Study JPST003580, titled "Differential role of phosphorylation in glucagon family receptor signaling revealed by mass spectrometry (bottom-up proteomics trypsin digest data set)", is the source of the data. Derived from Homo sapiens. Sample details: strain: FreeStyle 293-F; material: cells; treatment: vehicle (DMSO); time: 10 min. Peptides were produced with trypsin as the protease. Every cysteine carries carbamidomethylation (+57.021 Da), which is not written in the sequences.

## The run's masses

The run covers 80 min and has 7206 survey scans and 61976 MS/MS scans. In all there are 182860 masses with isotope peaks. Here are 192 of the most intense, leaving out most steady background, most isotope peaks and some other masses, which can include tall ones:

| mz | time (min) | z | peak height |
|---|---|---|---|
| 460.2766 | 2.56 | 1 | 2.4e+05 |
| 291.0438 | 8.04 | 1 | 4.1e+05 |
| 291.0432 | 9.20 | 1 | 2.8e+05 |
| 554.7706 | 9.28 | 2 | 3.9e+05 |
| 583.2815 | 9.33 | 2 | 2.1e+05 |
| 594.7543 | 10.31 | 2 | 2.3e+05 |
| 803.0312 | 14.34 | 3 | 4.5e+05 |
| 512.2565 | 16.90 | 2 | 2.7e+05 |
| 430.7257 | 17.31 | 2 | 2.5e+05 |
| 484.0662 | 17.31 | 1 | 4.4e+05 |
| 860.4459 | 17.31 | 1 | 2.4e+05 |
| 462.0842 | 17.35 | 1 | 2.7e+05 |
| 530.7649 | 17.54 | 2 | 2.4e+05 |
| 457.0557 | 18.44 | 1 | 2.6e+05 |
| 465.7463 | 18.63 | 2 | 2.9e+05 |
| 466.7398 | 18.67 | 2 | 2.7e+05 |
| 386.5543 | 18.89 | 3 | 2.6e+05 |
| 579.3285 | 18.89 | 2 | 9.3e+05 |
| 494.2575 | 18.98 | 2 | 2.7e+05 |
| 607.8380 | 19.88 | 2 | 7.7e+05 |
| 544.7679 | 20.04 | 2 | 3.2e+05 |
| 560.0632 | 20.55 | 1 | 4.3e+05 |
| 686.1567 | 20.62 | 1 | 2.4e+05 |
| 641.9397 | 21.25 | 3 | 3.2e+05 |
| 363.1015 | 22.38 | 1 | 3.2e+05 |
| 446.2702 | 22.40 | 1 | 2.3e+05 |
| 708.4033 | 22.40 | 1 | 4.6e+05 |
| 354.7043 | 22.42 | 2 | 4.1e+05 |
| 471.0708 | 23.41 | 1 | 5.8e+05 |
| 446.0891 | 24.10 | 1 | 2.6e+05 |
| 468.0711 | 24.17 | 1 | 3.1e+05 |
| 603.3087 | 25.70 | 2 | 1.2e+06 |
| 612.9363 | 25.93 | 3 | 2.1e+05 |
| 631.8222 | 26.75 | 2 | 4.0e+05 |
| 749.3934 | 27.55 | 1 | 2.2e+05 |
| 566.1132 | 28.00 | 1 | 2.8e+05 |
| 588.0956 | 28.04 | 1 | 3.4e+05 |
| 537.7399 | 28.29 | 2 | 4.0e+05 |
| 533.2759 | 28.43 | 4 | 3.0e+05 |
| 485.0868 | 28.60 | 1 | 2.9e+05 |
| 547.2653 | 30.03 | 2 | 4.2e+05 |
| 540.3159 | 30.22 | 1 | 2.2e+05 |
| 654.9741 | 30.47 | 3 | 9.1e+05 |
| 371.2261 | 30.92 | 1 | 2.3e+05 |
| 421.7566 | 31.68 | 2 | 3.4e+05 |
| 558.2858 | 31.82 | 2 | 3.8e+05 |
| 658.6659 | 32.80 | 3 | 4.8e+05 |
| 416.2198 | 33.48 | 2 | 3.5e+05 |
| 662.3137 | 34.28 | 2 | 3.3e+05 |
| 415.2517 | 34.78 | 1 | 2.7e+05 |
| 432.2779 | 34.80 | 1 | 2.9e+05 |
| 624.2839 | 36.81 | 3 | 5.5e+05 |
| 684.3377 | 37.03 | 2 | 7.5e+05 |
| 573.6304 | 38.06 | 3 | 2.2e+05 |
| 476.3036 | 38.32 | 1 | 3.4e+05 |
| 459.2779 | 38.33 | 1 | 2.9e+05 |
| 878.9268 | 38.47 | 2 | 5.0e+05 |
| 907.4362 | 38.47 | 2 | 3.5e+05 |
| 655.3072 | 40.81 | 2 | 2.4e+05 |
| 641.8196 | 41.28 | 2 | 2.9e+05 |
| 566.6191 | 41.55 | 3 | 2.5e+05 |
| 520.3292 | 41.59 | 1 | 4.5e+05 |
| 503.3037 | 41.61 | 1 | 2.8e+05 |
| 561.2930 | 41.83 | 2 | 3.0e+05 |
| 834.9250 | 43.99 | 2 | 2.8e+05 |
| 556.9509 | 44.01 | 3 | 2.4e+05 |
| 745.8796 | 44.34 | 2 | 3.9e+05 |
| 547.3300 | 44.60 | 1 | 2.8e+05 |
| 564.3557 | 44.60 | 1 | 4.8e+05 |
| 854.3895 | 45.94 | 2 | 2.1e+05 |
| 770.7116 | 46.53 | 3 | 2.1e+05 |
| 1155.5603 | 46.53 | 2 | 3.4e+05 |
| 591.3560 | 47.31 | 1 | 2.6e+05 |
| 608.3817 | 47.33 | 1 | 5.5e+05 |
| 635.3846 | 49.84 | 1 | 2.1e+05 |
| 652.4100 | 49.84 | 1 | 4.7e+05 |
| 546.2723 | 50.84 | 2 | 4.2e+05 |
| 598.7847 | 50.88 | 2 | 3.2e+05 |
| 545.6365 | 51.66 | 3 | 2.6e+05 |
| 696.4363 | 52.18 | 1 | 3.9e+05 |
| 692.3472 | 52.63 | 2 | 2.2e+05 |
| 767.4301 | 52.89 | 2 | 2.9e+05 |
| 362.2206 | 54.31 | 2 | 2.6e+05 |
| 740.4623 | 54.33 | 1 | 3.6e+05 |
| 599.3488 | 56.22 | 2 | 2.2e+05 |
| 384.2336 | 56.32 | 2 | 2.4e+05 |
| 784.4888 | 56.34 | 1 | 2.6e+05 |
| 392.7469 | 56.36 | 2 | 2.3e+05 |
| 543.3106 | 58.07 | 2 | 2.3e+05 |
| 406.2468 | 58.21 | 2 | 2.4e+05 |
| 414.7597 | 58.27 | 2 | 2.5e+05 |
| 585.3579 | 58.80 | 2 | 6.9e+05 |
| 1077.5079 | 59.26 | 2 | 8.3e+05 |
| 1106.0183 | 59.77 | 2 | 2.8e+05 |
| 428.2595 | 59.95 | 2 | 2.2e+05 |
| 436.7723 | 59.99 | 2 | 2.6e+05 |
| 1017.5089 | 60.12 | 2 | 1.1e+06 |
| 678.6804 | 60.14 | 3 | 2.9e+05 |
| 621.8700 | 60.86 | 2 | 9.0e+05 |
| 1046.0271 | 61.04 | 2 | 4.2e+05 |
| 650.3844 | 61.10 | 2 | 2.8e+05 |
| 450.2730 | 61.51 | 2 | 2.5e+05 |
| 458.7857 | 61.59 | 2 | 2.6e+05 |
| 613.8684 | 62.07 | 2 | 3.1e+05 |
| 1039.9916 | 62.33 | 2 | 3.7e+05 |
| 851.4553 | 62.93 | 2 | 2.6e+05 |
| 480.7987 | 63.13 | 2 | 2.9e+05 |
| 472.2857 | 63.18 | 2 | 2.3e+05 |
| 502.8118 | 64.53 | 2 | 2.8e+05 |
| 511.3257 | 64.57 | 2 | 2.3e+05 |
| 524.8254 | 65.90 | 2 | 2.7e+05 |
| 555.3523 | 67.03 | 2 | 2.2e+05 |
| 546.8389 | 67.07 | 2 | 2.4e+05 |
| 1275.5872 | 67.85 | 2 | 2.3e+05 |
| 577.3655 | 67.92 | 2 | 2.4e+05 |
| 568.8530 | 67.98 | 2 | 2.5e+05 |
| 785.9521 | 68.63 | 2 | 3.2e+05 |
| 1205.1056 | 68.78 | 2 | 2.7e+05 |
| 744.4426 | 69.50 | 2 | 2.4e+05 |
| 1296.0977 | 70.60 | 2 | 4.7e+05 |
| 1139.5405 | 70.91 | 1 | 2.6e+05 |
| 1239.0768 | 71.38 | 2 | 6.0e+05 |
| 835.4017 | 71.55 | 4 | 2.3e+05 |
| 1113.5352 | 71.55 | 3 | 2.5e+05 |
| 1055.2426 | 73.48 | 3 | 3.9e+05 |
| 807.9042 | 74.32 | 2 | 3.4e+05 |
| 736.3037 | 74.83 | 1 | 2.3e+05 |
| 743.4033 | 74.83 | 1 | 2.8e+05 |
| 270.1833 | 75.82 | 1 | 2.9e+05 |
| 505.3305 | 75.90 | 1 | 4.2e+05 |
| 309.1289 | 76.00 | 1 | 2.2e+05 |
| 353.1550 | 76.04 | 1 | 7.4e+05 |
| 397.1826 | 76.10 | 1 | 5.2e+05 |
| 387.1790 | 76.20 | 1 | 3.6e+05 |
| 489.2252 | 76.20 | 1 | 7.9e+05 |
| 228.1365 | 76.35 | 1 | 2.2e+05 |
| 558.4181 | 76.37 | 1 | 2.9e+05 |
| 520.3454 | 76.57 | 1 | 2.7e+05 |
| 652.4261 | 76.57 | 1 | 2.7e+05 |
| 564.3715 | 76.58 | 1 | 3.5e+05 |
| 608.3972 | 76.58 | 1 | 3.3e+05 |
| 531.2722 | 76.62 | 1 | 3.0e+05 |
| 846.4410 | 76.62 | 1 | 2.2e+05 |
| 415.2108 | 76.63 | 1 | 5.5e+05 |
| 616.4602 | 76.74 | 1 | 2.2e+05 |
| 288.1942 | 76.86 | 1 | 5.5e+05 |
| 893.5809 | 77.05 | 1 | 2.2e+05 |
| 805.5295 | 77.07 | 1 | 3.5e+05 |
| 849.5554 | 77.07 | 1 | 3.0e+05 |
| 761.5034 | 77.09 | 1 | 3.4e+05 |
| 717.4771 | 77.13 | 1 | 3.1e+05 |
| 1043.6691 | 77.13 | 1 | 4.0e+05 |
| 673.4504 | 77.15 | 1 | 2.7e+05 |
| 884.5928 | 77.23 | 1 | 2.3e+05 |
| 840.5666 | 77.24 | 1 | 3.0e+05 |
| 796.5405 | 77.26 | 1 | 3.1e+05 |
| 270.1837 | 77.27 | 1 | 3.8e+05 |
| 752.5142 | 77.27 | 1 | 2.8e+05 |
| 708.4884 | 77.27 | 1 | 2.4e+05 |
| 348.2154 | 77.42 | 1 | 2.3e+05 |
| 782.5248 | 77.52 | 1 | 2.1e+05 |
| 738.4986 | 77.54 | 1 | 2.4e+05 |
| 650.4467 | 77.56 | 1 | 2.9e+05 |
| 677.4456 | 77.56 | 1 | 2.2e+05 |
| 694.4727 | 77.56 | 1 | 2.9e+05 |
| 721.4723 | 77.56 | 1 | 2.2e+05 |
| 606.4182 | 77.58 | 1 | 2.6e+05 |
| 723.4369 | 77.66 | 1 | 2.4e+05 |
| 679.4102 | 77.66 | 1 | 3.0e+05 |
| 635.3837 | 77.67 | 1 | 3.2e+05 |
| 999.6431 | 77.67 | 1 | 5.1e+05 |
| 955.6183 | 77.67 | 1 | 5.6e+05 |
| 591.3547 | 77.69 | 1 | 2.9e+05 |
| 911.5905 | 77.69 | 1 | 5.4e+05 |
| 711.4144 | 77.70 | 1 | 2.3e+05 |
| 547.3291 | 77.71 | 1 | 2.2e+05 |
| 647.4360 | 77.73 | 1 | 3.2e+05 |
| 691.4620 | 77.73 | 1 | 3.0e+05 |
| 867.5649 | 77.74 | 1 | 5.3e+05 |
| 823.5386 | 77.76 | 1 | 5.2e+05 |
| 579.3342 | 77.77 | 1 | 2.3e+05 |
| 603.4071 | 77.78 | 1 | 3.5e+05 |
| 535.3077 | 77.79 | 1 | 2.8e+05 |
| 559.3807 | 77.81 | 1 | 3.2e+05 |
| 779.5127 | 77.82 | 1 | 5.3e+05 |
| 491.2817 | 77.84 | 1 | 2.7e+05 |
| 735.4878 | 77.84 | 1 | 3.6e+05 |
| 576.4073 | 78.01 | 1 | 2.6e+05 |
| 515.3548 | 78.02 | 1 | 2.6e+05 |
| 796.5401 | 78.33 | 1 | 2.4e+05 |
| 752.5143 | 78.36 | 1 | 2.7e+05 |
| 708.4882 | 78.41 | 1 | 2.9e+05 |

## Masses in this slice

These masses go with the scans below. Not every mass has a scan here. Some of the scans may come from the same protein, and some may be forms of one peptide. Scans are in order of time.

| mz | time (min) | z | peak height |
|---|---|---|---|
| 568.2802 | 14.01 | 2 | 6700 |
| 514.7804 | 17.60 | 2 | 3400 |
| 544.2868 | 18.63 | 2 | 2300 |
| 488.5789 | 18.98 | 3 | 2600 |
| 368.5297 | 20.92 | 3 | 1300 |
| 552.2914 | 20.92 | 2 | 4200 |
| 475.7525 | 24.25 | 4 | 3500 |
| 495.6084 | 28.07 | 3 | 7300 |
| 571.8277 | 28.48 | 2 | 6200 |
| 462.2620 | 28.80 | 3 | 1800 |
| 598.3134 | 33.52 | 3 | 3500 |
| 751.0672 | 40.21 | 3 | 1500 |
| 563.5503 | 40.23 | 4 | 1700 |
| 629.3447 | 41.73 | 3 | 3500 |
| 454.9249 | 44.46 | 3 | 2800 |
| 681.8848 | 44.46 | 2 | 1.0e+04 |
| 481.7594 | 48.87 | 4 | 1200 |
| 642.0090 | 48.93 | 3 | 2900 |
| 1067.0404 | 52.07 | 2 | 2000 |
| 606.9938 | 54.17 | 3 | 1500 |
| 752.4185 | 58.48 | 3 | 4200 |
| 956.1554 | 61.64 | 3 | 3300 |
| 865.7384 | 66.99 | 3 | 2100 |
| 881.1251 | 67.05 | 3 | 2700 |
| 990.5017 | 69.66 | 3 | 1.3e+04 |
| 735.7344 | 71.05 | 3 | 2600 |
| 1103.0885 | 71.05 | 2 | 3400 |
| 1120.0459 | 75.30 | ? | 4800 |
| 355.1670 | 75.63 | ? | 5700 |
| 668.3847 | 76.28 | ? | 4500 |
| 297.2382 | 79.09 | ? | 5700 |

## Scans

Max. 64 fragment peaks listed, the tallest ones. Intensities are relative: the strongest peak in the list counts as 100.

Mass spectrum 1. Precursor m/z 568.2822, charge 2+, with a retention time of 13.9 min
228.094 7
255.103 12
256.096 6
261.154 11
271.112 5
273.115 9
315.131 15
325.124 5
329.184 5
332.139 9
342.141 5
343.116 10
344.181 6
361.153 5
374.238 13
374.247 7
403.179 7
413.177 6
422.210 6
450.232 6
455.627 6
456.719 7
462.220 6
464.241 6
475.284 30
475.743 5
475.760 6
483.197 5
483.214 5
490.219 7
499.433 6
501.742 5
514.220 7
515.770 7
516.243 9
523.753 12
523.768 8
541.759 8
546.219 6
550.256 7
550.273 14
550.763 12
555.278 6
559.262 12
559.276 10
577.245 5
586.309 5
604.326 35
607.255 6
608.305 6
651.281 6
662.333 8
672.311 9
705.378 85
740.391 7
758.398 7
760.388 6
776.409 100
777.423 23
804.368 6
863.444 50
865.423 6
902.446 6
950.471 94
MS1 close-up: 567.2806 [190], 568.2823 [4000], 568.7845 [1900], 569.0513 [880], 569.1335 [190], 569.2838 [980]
Possible peptides:
1. ANSSATETINK	0.99
Fragment annotation: {"261.154": "y2", "273.115": "b3", "342.141": "b4-H2O", "344.181": "y6-H2O^2", "374.238": "y3", "403.179": "internal-ATET", "413.177": "b5-H2O", "475.284": "y4", "475.743": "y9^2", "514.220": "b6-H2O", "523.753": "y10-H2O^2", "559.276": "precursor-H2O^2", "604.326": "y5", "705.378": "y6", "758.398": "y7-H2O", "776.409": "y7", "863.444": "y8", "950.471": "y9"}

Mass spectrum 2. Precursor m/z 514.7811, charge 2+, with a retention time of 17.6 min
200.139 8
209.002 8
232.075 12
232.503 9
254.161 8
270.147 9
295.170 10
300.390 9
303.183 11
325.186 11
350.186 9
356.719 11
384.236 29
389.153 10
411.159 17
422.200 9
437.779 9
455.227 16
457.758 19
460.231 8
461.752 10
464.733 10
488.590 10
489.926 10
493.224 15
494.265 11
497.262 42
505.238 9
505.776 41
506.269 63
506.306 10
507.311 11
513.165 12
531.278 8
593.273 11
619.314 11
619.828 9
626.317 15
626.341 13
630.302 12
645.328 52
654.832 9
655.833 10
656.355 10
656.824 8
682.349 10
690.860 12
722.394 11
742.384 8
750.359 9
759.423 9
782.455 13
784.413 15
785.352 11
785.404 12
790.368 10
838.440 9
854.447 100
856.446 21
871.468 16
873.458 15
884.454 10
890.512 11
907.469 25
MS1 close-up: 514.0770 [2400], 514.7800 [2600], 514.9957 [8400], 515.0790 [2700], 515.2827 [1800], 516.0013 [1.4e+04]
Possible peptides:
1. NLRNQLDR	0.98
Fragment annotation: {"200.139": "a2", "384.236": "b3", "457.758": "y7^2", "505.776": "precursor-H2O^2", "506.269": "precursor-NH3^2", "531.278": "y4", "626.341": "b5", "645.328": "y5", "722.394": "b6-NH3", "784.413": "y6-NH3", "854.447": "b7"}

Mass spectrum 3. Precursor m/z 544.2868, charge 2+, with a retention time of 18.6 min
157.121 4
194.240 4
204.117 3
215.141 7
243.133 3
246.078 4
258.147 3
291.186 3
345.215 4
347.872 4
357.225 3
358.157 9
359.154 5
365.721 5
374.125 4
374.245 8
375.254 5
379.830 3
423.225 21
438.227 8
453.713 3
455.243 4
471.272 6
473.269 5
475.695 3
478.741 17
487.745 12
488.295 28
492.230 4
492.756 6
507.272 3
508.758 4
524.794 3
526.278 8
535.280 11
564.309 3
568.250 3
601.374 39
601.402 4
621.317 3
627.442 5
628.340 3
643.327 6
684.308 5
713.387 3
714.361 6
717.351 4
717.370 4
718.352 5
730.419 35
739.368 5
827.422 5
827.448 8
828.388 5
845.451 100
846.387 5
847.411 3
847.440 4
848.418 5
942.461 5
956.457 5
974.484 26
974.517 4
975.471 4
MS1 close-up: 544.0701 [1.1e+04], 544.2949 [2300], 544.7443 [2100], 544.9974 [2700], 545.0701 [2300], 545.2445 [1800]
Possible peptides:
1. LEDELNRAK	0.99
Fragment annotation: {"215.141": "a2", "243.133": "b2", "357.225": "y3-NH3", "358.157": "b3", "365.721": "y6^2", "374.245": "y3", "423.225": "y7^2", "471.272": "y4-NH3", "478.741": "y8-H2O^2", "487.745": "y8^2", "488.295": "y4", "535.280": "precursor-H2O^2", "601.374": "y5", "713.387": "y6-NH3", "730.419": "y6", "827.448": "y7-H2O", "845.451": "y7", "956.457": "y8-H2O", "974.484": "y8"}

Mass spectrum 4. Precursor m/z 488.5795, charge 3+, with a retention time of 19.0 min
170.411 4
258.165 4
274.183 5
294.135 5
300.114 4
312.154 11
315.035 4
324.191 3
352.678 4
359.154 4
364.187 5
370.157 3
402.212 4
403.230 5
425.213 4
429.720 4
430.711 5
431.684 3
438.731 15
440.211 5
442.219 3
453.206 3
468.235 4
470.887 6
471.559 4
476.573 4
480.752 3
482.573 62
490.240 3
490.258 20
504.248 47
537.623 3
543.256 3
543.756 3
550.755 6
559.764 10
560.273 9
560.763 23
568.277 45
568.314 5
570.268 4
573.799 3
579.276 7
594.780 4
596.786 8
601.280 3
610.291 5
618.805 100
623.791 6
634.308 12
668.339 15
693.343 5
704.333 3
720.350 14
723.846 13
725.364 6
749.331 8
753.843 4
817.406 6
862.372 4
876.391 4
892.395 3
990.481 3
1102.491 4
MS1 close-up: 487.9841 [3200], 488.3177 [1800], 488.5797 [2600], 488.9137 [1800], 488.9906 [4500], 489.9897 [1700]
Possible peptides:
1. QVTQMRTEESVR	0.98
Fragment annotation: {"274.183": "y2", "312.154": "b3-NH3", "364.187": "b6-NH3^2", "429.720": "y7-H2O^2", "438.731": "y7^2", "440.211": "b4-NH3", "482.573": "precursor-H2O^3", "490.258": "y4", "504.248": "y8^2", "543.256": "b9-H2O^2", "543.756": "b9-NH3^2", "559.764": "y9-NH3^2", "568.277": "y9^2", "570.268": "b5-H2O", "610.291": "y10-NH3^2", "618.805": "y10^2", "668.339": "y11^2", "720.350": "y6", "990.481": "y8-NH3"}

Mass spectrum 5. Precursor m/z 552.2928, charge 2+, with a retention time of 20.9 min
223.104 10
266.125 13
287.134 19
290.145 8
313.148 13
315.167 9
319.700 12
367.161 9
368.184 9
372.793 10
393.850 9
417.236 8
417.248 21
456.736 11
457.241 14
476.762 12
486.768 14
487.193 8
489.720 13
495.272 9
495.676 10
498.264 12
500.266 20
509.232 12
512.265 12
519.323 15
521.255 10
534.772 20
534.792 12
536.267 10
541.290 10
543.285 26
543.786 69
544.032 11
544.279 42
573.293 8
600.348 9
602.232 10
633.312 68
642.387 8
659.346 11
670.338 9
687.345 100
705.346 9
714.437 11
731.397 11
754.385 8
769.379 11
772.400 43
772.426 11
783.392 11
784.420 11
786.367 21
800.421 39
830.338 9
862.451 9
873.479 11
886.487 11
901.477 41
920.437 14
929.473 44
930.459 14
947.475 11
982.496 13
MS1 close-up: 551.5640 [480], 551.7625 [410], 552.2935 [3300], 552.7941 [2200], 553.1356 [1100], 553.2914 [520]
Possible peptides:
1. NSLRSEIER	0.99
Fragment annotation: {"287.134": "y2-NH3", "315.167": "b3", "417.248": "y3", "486.768": "y8-NH3^2", "495.272": "y8^2", "543.285": "precursor-H2O^2", "543.786": "precursor-NH3^2", "633.312": "y5", "659.346": "a6", "687.345": "b6", "772.400": "y6-NH3", "783.392": "b7-NH3", "800.421": "b7", "901.477": "a8", "929.473": "b8"}

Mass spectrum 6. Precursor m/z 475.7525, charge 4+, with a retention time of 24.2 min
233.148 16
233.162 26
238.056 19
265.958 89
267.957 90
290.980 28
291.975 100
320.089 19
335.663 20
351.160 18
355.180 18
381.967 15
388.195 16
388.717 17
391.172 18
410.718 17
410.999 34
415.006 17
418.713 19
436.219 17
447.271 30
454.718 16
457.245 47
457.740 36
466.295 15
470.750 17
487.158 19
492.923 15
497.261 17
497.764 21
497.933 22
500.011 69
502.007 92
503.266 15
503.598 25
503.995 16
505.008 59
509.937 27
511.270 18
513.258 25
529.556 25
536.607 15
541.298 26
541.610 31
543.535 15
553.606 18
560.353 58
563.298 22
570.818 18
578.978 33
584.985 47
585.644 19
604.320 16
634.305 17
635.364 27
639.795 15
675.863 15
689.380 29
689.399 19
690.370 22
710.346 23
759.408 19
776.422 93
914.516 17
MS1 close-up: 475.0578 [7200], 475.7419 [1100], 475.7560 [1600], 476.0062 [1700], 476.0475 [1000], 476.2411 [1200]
Possible peptides:
1. FLNEQKNLHSEISGKR	0.90
Fragment annotation: {"233.162": "a2", "388.717": "y7^2", "410.718": "y14^4", "447.271": "y4", "457.245": "y8^2", "560.353": "y5", "570.818": "y10^2", "584.985": "y15^3", "689.399": "y6", "690.370": "y12-NH3^2", "759.408": "y7-NH3", "776.422": "y7"}

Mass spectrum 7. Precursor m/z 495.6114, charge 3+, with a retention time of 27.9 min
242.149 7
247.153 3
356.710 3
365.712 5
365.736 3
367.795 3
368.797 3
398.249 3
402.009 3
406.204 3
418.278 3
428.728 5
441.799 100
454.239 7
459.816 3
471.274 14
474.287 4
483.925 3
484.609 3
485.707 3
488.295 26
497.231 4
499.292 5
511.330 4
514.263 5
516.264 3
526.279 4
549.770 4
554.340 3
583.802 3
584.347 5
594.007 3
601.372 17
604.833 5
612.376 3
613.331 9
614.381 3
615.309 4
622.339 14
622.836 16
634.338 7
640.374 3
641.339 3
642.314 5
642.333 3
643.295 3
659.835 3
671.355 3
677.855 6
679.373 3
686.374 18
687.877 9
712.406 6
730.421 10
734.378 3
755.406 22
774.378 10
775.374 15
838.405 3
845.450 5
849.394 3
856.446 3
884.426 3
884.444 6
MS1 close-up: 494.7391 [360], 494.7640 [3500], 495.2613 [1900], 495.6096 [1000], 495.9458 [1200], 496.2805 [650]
Against scan 3, this peptide measures about 397.25 Da heavier. The peaks in common include scan 3's y4, y5, y6, y6^2 and y7. Shifted by that mass, divided by the ion's charge: that scan's b2 to 640.374 (b5 here), b3 to 755.406 (b6 here), y8^2 to 686.374 (y11^2 here).
Possible peptides:
1. LQRLEDELNRAK	0.99
Fragment annotation: {"242.149": "b2", "356.710": "y6-H2O^2", "365.712": "y6^2", "398.249": "b3", "471.274": "y4-NH3", "488.295": "y4", "511.330": "b4", "514.263": "internal-RLED", "584.347": "y5-NH3", "601.372": "y5", "612.376": "a5", "613.331": "y10-H2O^2", "622.339": "y10^2", "622.836": "y10^2 13C", "634.338": "b10^2", "640.374": "b5", "677.855": "y11-NH3^2", "686.374": "y11^2", "712.406": "y6-H2O", "730.421": "y6", "755.406": "b6", "845.450": "y7", "856.446": "a7", "884.444": "b7"}

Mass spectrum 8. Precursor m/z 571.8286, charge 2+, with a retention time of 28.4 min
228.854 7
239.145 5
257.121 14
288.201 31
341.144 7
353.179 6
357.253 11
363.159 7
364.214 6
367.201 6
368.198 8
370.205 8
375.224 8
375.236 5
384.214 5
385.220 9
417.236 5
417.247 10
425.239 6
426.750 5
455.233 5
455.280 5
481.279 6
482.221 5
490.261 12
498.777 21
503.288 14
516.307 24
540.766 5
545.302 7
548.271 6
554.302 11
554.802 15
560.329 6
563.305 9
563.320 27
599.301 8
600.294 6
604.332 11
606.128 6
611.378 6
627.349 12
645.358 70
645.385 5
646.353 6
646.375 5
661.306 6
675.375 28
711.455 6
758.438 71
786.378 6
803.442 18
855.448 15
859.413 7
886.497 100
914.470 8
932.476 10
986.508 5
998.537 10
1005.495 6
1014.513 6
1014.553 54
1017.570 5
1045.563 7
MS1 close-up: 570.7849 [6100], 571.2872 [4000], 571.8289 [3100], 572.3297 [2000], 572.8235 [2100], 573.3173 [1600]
Possible peptides:
1. KQQLEVELR	0.99
Fragment annotation: {"257.121": "internal-QQ", "288.201": "y2", "368.198": "b3-NH3", "370.205": "internal-QQL", "385.220": "b3", "417.247": "y3", "481.279": "b4-NH3", "498.777": "y8-H2O^2", "516.307": "y4", "563.320": "precursor-NH3^2", "627.349": "b5", "645.358": "y5", "758.438": "y6", "855.448": "b7", "886.497": "y7", "1014.553": "y8"}

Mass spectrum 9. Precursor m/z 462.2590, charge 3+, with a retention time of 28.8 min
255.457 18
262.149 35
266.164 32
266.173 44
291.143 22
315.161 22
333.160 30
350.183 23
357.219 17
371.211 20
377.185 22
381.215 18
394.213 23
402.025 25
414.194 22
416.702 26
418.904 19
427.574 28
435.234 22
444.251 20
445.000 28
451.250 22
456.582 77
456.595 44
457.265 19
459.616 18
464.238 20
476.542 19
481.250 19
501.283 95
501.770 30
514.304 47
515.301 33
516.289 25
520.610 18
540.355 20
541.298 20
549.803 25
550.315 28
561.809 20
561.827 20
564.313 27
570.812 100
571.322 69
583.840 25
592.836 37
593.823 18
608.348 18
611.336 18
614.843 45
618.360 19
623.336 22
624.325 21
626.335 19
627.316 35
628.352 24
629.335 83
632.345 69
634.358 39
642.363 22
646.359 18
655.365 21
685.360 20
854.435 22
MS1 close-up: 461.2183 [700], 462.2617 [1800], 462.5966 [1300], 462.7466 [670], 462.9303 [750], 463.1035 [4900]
Possible peptides:
1. NLRNQLDRLSR	0.95
Fragment annotation: {"262.149": "y2", "266.173": "y4^2", "357.219": "y3-H2O", "444.251": "y7^2", "456.582": "precursor-NH3^3", "481.250": "b4-NH3", "501.283": "y8^2", "514.304": "y4-NH3", "570.812": "y9-NH3^2", "626.335": "b5", "628.352": "y5-H2O", "629.335": "y5-NH3", "646.359": "y5", "854.435": "b7"}

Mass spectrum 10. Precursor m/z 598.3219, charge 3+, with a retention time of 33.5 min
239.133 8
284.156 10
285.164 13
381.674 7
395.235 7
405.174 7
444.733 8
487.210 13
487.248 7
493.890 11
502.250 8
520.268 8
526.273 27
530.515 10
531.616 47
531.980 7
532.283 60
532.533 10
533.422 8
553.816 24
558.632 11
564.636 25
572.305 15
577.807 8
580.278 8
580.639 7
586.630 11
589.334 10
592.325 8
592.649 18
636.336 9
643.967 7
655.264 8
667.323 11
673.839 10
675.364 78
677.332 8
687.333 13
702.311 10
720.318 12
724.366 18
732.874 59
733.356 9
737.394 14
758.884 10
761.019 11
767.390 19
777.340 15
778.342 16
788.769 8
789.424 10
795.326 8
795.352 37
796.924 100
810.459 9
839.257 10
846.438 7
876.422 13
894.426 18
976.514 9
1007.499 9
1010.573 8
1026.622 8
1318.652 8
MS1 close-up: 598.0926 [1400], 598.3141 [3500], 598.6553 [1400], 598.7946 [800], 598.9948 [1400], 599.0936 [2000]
Possible peptides:
1. TVKDQDITRFQNSLK	0.99
Fragment annotation: {"531.616": "y13^3", "553.816": "y9^2", "572.305": "b5", "589.334": "y5", "592.325": "precursor-H2O^3", "592.649": "precursor-NH3^3", "675.364": "y11^2", "687.333": "b6", "724.366": "y12-NH3^2", "732.874": "y12^2", "758.884": "b13-NH3^2", "767.390": "b13^2", "796.924": "y13^2", "976.514": "y8-NH3"}

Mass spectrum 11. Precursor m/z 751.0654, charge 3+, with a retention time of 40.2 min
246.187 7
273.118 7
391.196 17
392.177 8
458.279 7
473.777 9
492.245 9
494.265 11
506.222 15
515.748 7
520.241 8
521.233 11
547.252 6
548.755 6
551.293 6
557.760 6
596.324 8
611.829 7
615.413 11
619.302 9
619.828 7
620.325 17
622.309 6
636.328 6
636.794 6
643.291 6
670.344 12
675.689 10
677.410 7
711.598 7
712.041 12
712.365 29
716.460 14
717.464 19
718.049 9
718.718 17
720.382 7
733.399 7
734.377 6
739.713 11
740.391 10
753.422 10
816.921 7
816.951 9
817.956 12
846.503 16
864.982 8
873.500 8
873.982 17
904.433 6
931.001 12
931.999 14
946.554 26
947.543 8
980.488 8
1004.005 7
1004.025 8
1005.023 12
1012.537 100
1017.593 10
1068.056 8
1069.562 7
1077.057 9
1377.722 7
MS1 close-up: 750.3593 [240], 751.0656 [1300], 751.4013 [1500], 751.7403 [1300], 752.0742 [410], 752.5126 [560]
Possible peptides:
1. VQYDLQKANSSATETINKLK	0.90
Fragment annotation: {"273.118": "internal-ANS", "391.196": "b3", "392.177": "internal-YDL", "473.777": "y8^2", "506.222": "b4", "520.241": "internal-QYDL", "596.324": "y11^2", "615.413": "y5", "619.302": "b5", "716.460": "y6", "816.951": "y15^2", "864.982": "y16-NH3^2", "873.500": "y16^2", "931.001": "y17^2", "946.554": "y8", "1004.025": "y18-NH3^2", "1012.537": "y18^2", "1017.593": "y9", "1068.056": "y19-NH3^2"}

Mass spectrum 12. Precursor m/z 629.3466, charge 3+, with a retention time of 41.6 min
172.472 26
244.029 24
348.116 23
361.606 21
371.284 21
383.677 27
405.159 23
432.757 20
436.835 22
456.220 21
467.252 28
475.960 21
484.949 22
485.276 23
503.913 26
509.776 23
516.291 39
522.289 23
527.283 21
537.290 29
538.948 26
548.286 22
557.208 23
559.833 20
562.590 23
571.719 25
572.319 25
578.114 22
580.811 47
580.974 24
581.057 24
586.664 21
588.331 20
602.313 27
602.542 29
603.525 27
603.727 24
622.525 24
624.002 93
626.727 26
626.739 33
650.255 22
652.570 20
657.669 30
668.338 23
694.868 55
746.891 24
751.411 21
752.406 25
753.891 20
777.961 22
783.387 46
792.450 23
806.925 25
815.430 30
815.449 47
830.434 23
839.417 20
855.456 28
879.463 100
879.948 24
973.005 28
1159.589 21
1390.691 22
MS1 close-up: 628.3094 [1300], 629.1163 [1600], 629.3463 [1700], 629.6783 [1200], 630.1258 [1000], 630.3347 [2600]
Possible peptides:
1. KQQLEVELRQVTQMR	0.90
Fragment annotation: {"516.291": "y8^2", "580.811": "y9^2", "694.868": "y11^2", "751.411": "y12^2", "806.925": "y13-NH3^2", "855.456": "b7", "879.463": "y14^2"}

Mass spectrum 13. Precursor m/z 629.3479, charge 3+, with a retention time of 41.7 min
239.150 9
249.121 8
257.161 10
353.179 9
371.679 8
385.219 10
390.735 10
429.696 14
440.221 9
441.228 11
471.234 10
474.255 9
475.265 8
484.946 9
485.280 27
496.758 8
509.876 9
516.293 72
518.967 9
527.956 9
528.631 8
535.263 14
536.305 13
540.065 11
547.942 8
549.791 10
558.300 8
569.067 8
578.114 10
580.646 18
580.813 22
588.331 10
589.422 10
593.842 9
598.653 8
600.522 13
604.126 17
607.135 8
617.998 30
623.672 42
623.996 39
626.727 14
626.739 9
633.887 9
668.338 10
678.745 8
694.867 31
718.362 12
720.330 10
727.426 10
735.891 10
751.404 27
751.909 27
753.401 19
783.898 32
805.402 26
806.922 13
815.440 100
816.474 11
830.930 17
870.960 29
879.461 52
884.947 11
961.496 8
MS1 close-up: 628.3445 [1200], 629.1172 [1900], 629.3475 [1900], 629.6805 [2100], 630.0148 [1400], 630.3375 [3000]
Same precursor as scan 12 and at about the same time. The peaks in common include scan 12's y8^2, y9^2, y11^2, y12^2 and y14^2.
Possible peptides:
1. KQQLEVELRQVTQMR	0.99
Fragment annotation: {"239.150": "b2-H2O", "257.161": "b2", "385.219": "b3", "485.280": "internal-RQVT", "516.293": "y8^2", "535.263": "y4", "580.813": "y9^2", "623.672": "precursor-NH3^3", "694.867": "y11^2", "751.404": "y12^2", "751.909": "y12^2 13C", "806.922": "y13-NH3^2", "815.440": "y13^2", "870.960": "y14-NH3^2", "879.461": "y14^2"}

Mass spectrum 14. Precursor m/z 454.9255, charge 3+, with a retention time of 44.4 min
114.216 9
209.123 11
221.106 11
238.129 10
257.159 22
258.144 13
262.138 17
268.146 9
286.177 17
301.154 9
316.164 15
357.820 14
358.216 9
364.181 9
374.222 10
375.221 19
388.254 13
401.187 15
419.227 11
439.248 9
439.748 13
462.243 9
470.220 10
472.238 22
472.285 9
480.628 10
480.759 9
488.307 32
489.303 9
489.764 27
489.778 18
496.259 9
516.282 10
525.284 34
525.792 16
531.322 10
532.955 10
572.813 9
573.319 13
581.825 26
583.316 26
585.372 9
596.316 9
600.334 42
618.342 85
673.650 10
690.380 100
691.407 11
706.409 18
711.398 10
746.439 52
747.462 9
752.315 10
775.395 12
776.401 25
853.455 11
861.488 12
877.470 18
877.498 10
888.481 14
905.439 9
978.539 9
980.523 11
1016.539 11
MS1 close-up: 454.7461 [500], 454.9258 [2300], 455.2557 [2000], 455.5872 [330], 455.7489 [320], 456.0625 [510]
Possible peptides:
1. SLLATMKTELQK	0.99
Fragment annotation: {"257.159": "y2-H2O", "258.144": "y2-NH3", "286.177": "internal-LAT", "388.254": "y3", "439.248": "y7^2", "472.238": "internal-TELQ", "480.759": "y8-H2O^2", "489.764": "y8^2", "516.282": "y9-H2O^2", "525.284": "y9^2", "572.813": "y10-H2O^2", "573.319": "y10-NH3^2", "581.825": "y10^2", "600.334": "y5-H2O", "618.342": "y5", "746.439": "y6", "877.470": "y7"}

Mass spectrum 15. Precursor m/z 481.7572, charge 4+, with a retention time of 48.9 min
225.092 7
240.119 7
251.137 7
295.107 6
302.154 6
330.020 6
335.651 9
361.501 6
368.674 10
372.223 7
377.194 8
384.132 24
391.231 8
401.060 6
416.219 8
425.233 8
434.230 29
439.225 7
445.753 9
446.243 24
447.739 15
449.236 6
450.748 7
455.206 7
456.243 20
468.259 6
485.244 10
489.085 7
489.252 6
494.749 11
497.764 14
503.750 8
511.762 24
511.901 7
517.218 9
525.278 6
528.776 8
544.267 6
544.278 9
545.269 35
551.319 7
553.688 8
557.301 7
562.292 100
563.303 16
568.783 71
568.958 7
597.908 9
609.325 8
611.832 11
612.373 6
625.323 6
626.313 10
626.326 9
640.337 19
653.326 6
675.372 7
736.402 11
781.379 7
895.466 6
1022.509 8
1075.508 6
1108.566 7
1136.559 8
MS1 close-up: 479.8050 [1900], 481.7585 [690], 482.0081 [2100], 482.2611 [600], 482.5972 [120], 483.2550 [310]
Possible peptides:
1. MDHLRQLQNIIQATSR	0.99
Fragment annotation: {"384.132": "b3", "416.219": "y4-H2O", "434.230": "y4", "439.225": "b7-NH3^2", "447.739": "b7^2", "511.762": "b8^2", "544.278": "y5-H2O", "545.269": "y5-NH3", "562.292": "y5", "568.783": "b9^2", "625.323": "b10^2", "653.326": "b5", "675.372": "y6", "781.379": "b6", "1022.509": "b8", "1108.566": "a9", "1136.559": "b9"}

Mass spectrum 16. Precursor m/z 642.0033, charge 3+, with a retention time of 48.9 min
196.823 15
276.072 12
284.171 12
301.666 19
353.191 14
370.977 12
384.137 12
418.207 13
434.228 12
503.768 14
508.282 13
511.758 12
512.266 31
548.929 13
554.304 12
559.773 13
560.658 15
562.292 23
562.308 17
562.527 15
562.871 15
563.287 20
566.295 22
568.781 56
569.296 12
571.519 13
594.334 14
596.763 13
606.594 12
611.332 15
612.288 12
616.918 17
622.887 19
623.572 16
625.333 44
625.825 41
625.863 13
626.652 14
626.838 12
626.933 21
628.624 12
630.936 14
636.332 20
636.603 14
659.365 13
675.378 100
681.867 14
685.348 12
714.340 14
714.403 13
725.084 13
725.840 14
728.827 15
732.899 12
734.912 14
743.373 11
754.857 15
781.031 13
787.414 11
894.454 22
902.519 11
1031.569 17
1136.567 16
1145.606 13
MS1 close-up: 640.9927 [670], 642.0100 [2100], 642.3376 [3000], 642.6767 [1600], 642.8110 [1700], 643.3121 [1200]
The same neutral mass as scan 15, at another charge and at about the same time. Shared peaks include scan 15's b3, b8^2, b9, b9^2, b10^2, y4, y5 and y6.
Possible peptides:
1. MDHLRQLQNIIQATSR	0.99
Fragment annotation: {"384.137": "b3", "434.228": "y4", "511.758": "b8^2", "559.773": "b9-H2O^2", "562.292": "y5", "568.781": "b9^2", "625.333": "b10^2", "636.332": "precursor-NH3^3", "675.378": "y6", "681.867": "b11^2", "714.403": "y12^2", "894.454": "b7", "902.519": "y8", "1136.567": "b9"}

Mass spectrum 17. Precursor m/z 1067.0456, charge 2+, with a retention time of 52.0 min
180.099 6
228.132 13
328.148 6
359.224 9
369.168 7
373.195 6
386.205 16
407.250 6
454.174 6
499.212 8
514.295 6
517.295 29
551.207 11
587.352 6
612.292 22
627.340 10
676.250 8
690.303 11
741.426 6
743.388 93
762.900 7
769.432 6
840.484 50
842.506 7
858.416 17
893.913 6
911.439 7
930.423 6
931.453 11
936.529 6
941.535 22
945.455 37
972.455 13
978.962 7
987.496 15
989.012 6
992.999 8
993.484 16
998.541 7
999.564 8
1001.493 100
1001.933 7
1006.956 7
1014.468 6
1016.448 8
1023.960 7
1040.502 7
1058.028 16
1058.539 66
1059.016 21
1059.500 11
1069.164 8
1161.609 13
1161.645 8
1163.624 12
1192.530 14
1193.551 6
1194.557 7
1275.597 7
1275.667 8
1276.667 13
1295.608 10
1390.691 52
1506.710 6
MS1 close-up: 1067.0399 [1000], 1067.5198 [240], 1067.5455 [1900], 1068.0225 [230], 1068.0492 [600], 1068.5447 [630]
Possible peptides:
1. LLSAERAVTGYNDPETGNII	0.99
Fragment annotation: {"228.132": "internal-NI", "328.148": "internal-PET", "359.224": "y3", "499.212": "internal-PETGN", "514.295": "b5", "517.295": "y5", "612.292": "internal-PETGNI", "741.426": "b7", "743.388": "y7", "840.484": "b8", "858.416": "y8", "941.535": "b9", "945.455": "y18-NH3^2", "972.455": "y9", "992.999": "b19-NH3^2", "998.541": "b10", "1001.493": "b19^2", "1058.028": "precursor-H2O^2", "1058.539": "precursor-NH3^2", "1161.609": "b11", "1192.530": "y11", "1275.597": "y12-H2O", "1275.667": "b12", "1390.691": "b13"}

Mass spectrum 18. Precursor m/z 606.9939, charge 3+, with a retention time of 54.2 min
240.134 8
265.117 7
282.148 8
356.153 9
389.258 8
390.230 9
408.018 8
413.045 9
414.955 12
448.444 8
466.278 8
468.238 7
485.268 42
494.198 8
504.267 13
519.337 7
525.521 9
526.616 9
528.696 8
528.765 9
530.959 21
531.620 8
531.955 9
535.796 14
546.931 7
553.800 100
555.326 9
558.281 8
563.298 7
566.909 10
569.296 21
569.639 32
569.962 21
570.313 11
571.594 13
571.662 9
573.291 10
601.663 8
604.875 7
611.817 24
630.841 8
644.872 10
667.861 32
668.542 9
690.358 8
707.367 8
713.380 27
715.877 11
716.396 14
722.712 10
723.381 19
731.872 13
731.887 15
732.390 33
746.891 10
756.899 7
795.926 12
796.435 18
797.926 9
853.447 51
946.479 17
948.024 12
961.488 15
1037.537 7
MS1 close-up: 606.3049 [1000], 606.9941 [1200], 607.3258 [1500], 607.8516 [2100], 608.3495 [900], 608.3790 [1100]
Possible peptides:
1. IDKQIDFRLWDLEK	0.99
Fragment annotation: {"468.238": "b4-NH3", "485.268": "b4", "504.267": "y4", "530.959": "y12^3", "553.800": "y8^2", "667.861": "y10^2", "690.358": "y5", "707.367": "b11-NH3^2", "713.380": "b6", "715.877": "b11^2", "723.381": "y11-NH3^2", "731.887": "y11^2", "795.926": "y12^2", "796.435": "y12^2 13C", "853.447": "y13^2"}

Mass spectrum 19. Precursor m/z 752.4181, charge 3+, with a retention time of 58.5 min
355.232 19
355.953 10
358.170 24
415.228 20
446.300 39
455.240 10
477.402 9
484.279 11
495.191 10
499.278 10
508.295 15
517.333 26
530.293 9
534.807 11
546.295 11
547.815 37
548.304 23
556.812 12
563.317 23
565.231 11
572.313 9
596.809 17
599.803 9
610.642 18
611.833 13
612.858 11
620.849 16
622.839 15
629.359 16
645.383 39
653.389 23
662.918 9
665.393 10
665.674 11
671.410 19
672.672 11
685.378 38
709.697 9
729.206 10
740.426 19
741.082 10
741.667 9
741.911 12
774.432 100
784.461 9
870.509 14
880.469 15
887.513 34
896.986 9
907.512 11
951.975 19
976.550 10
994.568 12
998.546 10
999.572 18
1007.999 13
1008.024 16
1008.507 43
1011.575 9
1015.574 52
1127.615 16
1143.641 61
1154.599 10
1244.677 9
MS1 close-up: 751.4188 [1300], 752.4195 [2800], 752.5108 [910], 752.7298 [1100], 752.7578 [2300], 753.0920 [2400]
Possible peptides:
1. EQAIKITNLTQQLEQASIVK	0.99
Fragment annotation: {"358.170": "internal-TQQ", "446.300": "y4", "499.278": "y9-H2O^2", "508.295": "y9^2", "517.333": "y5", "547.815": "b10-H2O^2", "548.304": "b10-NH3^2", "556.812": "b10^2", "563.317": "y10-H2O^2", "572.313": "y10^2", "611.833": "b11-H2O^2", "620.849": "b11^2", "622.839": "y11^2", "645.383": "y6", "665.393": "b6-H2O", "774.432": "y7", "784.461": "b7", "870.509": "y8-NH3", "880.469": "b8-H2O", "887.513": "y8", "896.986": "b16-NH3^2", "907.512": "y16^2", "994.568": "b9-NH3", "998.546": "y9-NH3", "999.572": "y18^2", "1011.575": "b9", "1015.574": "y9", "1143.641": "y10", "1244.677": "y11"}

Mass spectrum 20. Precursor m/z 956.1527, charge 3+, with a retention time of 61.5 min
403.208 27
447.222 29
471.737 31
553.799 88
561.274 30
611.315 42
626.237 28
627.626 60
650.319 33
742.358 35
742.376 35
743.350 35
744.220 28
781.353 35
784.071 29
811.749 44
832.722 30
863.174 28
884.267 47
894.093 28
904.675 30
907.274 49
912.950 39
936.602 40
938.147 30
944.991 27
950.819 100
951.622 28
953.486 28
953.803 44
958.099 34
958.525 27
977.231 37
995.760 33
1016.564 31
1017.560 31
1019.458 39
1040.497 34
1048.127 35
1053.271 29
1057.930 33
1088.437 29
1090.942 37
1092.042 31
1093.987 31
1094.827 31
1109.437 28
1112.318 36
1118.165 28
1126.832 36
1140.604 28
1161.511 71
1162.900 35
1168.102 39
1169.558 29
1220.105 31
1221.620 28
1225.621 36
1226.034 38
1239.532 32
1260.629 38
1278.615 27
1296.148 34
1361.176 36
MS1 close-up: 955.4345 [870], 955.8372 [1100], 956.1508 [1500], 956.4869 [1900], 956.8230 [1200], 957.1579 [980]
Possible peptides:
1. LTVDSAIARDLIDFDDRQQIYAAEK	0.90
Fragment annotation: {"403.208": "y7-NH3^2", "553.799": "y9^2", "611.315": "y10^2", "742.358": "y12^2", "912.950": "y15^2", "1140.604": "y19^2", "1221.620": "y10", "1260.629": "b22^2", "1296.148": "b23^2"}

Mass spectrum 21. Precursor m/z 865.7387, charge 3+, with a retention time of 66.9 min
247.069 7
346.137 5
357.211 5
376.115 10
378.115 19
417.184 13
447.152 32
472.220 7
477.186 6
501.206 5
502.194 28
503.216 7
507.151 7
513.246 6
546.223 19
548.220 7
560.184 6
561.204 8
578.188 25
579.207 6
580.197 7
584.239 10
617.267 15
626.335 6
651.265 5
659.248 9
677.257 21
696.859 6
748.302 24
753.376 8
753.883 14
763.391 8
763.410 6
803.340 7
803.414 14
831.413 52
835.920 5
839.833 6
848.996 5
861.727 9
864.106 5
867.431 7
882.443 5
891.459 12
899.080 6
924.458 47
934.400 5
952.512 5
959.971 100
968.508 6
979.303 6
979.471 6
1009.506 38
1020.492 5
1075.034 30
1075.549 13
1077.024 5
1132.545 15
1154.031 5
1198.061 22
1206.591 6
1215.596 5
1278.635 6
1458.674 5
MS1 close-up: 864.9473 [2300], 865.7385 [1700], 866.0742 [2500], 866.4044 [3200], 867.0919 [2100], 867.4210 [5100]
Possible peptides:
1. AEMDMVAWGVDLASVEQHINSHR	0.99
Fragment annotation: {"376.115": "internal-EMD", "378.115": "internal-MDM", "447.152": "b4", "507.151": "internal-EMDM", "513.246": "y4", "560.184": "b5-H2O", "578.188": "b5", "626.335": "y5", "659.248": "b6-H2O", "677.257": "b6", "748.302": "b7", "753.376": "y13^2", "763.391": "y6", "831.413": "y15^2", "891.459": "y7", "924.458": "y16^2", "959.971": "y17^2", "1009.506": "y18^2", "1020.492": "y8", "1075.034": "y19^2", "1132.545": "y20^2", "1198.061": "y21^2", "1206.591": "y10"}

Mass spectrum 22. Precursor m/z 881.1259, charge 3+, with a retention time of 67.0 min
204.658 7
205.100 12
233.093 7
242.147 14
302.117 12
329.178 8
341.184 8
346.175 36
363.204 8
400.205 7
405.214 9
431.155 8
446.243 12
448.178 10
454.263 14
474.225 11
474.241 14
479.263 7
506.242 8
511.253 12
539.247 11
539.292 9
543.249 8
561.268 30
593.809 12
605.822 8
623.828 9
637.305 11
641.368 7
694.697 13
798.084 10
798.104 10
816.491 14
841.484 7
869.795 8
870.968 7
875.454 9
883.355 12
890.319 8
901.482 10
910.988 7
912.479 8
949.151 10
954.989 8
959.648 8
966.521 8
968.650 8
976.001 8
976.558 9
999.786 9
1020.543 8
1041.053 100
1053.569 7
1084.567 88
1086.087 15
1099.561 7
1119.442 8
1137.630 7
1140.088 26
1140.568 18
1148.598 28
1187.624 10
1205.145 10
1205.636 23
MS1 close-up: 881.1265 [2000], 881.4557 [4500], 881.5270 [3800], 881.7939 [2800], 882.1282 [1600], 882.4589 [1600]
Possible peptides:
1. TMIQSPSGVILQEAADVHARYIEL	0.90
Fragment annotation: {"205.100": "a2", "233.093": "b2", "242.147": "internal-IQ", "329.178": "internal-IQS", "341.184": "internal-PSGV", "346.175": "b3", "446.243": "a4", "454.263": "internal-PSGVI", "474.241": "b4", "543.249": "b5-H2O", "561.268": "b5", "593.809": "y10^2", "870.968": "y15^2", "875.454": "precursor-NH3^3", "901.482": "y7", "1041.053": "y19^2", "1084.567": "y20^2", "1140.088": "y21-NH3^2", "1148.598": "y21^2", "1205.145": "y22^2"}

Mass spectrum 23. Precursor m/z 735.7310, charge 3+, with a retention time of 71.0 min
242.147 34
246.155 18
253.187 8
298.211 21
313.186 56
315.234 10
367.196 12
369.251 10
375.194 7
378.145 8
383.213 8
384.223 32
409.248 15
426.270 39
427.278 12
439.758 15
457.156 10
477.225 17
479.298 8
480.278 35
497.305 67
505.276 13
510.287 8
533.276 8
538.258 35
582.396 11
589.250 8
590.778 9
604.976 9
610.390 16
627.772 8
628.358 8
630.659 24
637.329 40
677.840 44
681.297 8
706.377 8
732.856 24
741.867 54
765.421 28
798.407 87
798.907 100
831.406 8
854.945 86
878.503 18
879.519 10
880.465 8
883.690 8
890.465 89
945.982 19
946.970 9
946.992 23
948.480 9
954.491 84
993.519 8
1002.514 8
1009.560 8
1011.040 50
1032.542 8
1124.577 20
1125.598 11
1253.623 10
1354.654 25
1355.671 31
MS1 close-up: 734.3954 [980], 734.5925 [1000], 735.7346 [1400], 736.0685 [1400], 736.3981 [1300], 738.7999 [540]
Possible peptides:
1. ALLQAILQTEDMLKVYEAR	0.99
Fragment annotation: {"242.147": "internal-LQ", "246.155": "y2", "298.211": "b3", "313.186": "internal-LQA", "375.194": "y3", "383.213": "y6^2", "409.248": "b4-NH3", "426.270": "b4", "439.758": "y7^2", "479.298": "b5-H2O", "480.278": "b5-NH3", "497.305": "b5", "505.276": "y8^2", "538.258": "y4", "582.396": "a6", "610.390": "b6", "637.329": "y5", "677.840": "y11^2", "732.856": "y12-H2O^2", "741.867": "y12^2", "765.421": "y6", "798.407": "y13^2", "798.907": "y13^2 13C", "854.945": "y14^2", "878.503": "y7", "890.465": "y15^2", "945.982": "y16-NH3^2", "954.491": "y16^2", "1002.514": "y17-NH3^2", "1009.560": "y8", "1011.040": "y17^2", "1124.577": "y9", "1253.623": "y10", "1354.654": "y11"}

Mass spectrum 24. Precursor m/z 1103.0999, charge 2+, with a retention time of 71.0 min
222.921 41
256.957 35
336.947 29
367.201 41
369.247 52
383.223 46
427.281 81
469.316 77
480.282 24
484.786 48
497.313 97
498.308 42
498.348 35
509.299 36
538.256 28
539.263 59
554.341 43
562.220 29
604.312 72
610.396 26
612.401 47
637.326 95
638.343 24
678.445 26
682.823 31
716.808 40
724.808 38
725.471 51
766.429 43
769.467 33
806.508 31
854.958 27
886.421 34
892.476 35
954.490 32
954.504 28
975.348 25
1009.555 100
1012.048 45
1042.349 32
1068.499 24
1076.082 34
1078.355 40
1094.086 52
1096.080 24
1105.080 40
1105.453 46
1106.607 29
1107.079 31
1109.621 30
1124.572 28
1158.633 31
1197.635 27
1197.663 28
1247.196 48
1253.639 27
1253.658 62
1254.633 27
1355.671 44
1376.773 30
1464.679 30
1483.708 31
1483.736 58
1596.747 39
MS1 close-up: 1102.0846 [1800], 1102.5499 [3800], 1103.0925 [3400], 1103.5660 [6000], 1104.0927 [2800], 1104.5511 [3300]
Same neutral mass as scan 23, in a different charge state and at about the same time. Recurring here: that scan's b6, y4, y5, y8, y9, y10, y14^2 and y16^2.
Possible peptides:
1. ALLQAILQTEDMLKVYEAR	0.90
Fragment annotation: {"469.316": "a5", "480.282": "b5-NH3", "497.313": "b5", "538.256": "y4", "610.396": "b6", "637.326": "y5", "854.958": "y14^2", "954.504": "y16^2", "1009.555": "y8", "1094.086": "precursor-H2O^2", "1124.572": "y9", "1253.639": "y10", "1254.633": "y10 13C"}

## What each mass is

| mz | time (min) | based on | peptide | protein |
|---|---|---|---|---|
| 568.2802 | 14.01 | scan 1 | ANSSATETINK | DSP |
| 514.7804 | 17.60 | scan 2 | NLRNQLDR | DSP |
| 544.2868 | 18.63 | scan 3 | LEDELNRAK | DSP |
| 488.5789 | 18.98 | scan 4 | QVTQMRTEESVR | DSP |
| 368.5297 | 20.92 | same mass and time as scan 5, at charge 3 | NSLRSEIER | DSP |
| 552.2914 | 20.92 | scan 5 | NSLRSEIER | DSP |
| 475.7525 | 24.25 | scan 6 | FLNEQKNLHSEISGKR | DSP |
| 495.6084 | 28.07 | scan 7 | LQRLEDELNRAK | DSP |
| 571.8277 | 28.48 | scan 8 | KQQLEVELR | DSP |
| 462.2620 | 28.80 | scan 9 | NLRNQLDRLSR | DSP |
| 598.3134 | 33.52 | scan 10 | TVKDQDITRFQNSLK | DSP |
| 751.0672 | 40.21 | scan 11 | VQYDLQKANSSATETINKLK | DSP |
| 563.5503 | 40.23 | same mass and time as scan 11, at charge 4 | VQYDLQKANSSATETINKLK | DSP |
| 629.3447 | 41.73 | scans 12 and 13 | KQQLEVELRQVTQMR | DSP |
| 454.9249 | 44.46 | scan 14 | SLLATMKTELQK | DSP |
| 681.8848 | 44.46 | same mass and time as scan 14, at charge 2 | SLLATMKTELQK | DSP |
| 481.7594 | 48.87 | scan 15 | MDHLRQLQNIIQATSR | DSP |
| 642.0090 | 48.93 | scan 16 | MDHLRQLQNIIQATSR | DSP |
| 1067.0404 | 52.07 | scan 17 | LLSAERAVTGYNDPETGNII | DSP |
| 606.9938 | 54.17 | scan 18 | IDKQIDFRLWDLEK | DSP |
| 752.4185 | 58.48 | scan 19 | EQAIKITNLTQQLEQASIVK | DSP |
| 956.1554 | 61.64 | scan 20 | LTVDSAIARDLIDFDDRQQIYAAEK | DSP |
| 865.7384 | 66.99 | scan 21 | AEMDMVAWGVDLASVEQHINSHR | DSP |
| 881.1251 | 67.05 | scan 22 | TMIQSPSGVILQEAADVHARYIEL | DSP |
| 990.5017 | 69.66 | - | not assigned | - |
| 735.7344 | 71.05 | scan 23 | ALLQAILQTEDMLKVYEAR | DSP |
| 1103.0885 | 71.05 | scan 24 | ALLQAILQTEDMLKVYEAR | DSP |
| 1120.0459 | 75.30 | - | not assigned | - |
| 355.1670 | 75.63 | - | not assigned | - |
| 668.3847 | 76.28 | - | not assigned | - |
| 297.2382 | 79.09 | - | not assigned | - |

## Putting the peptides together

- Scans 1, 2, 3, 4, 5, 6, 7, 8, 9, 10, 11, 12, 13, 14, 15, 16, 17, 18, 19, 20, 21, 22, 23 and 24: 21 peptides of Desmoplakin (DSP, P15924). These scans cover residues 200-222, 266-281, 772-790, 823-834, 870-883, 926-941, 983-1006, 1234-1244, 1444-1464, 1510-1529, 1550-1564, 1607-1626, 1829-1840, 1893-1901, 2067-2091 and 2329-2348 of its 2871 residues.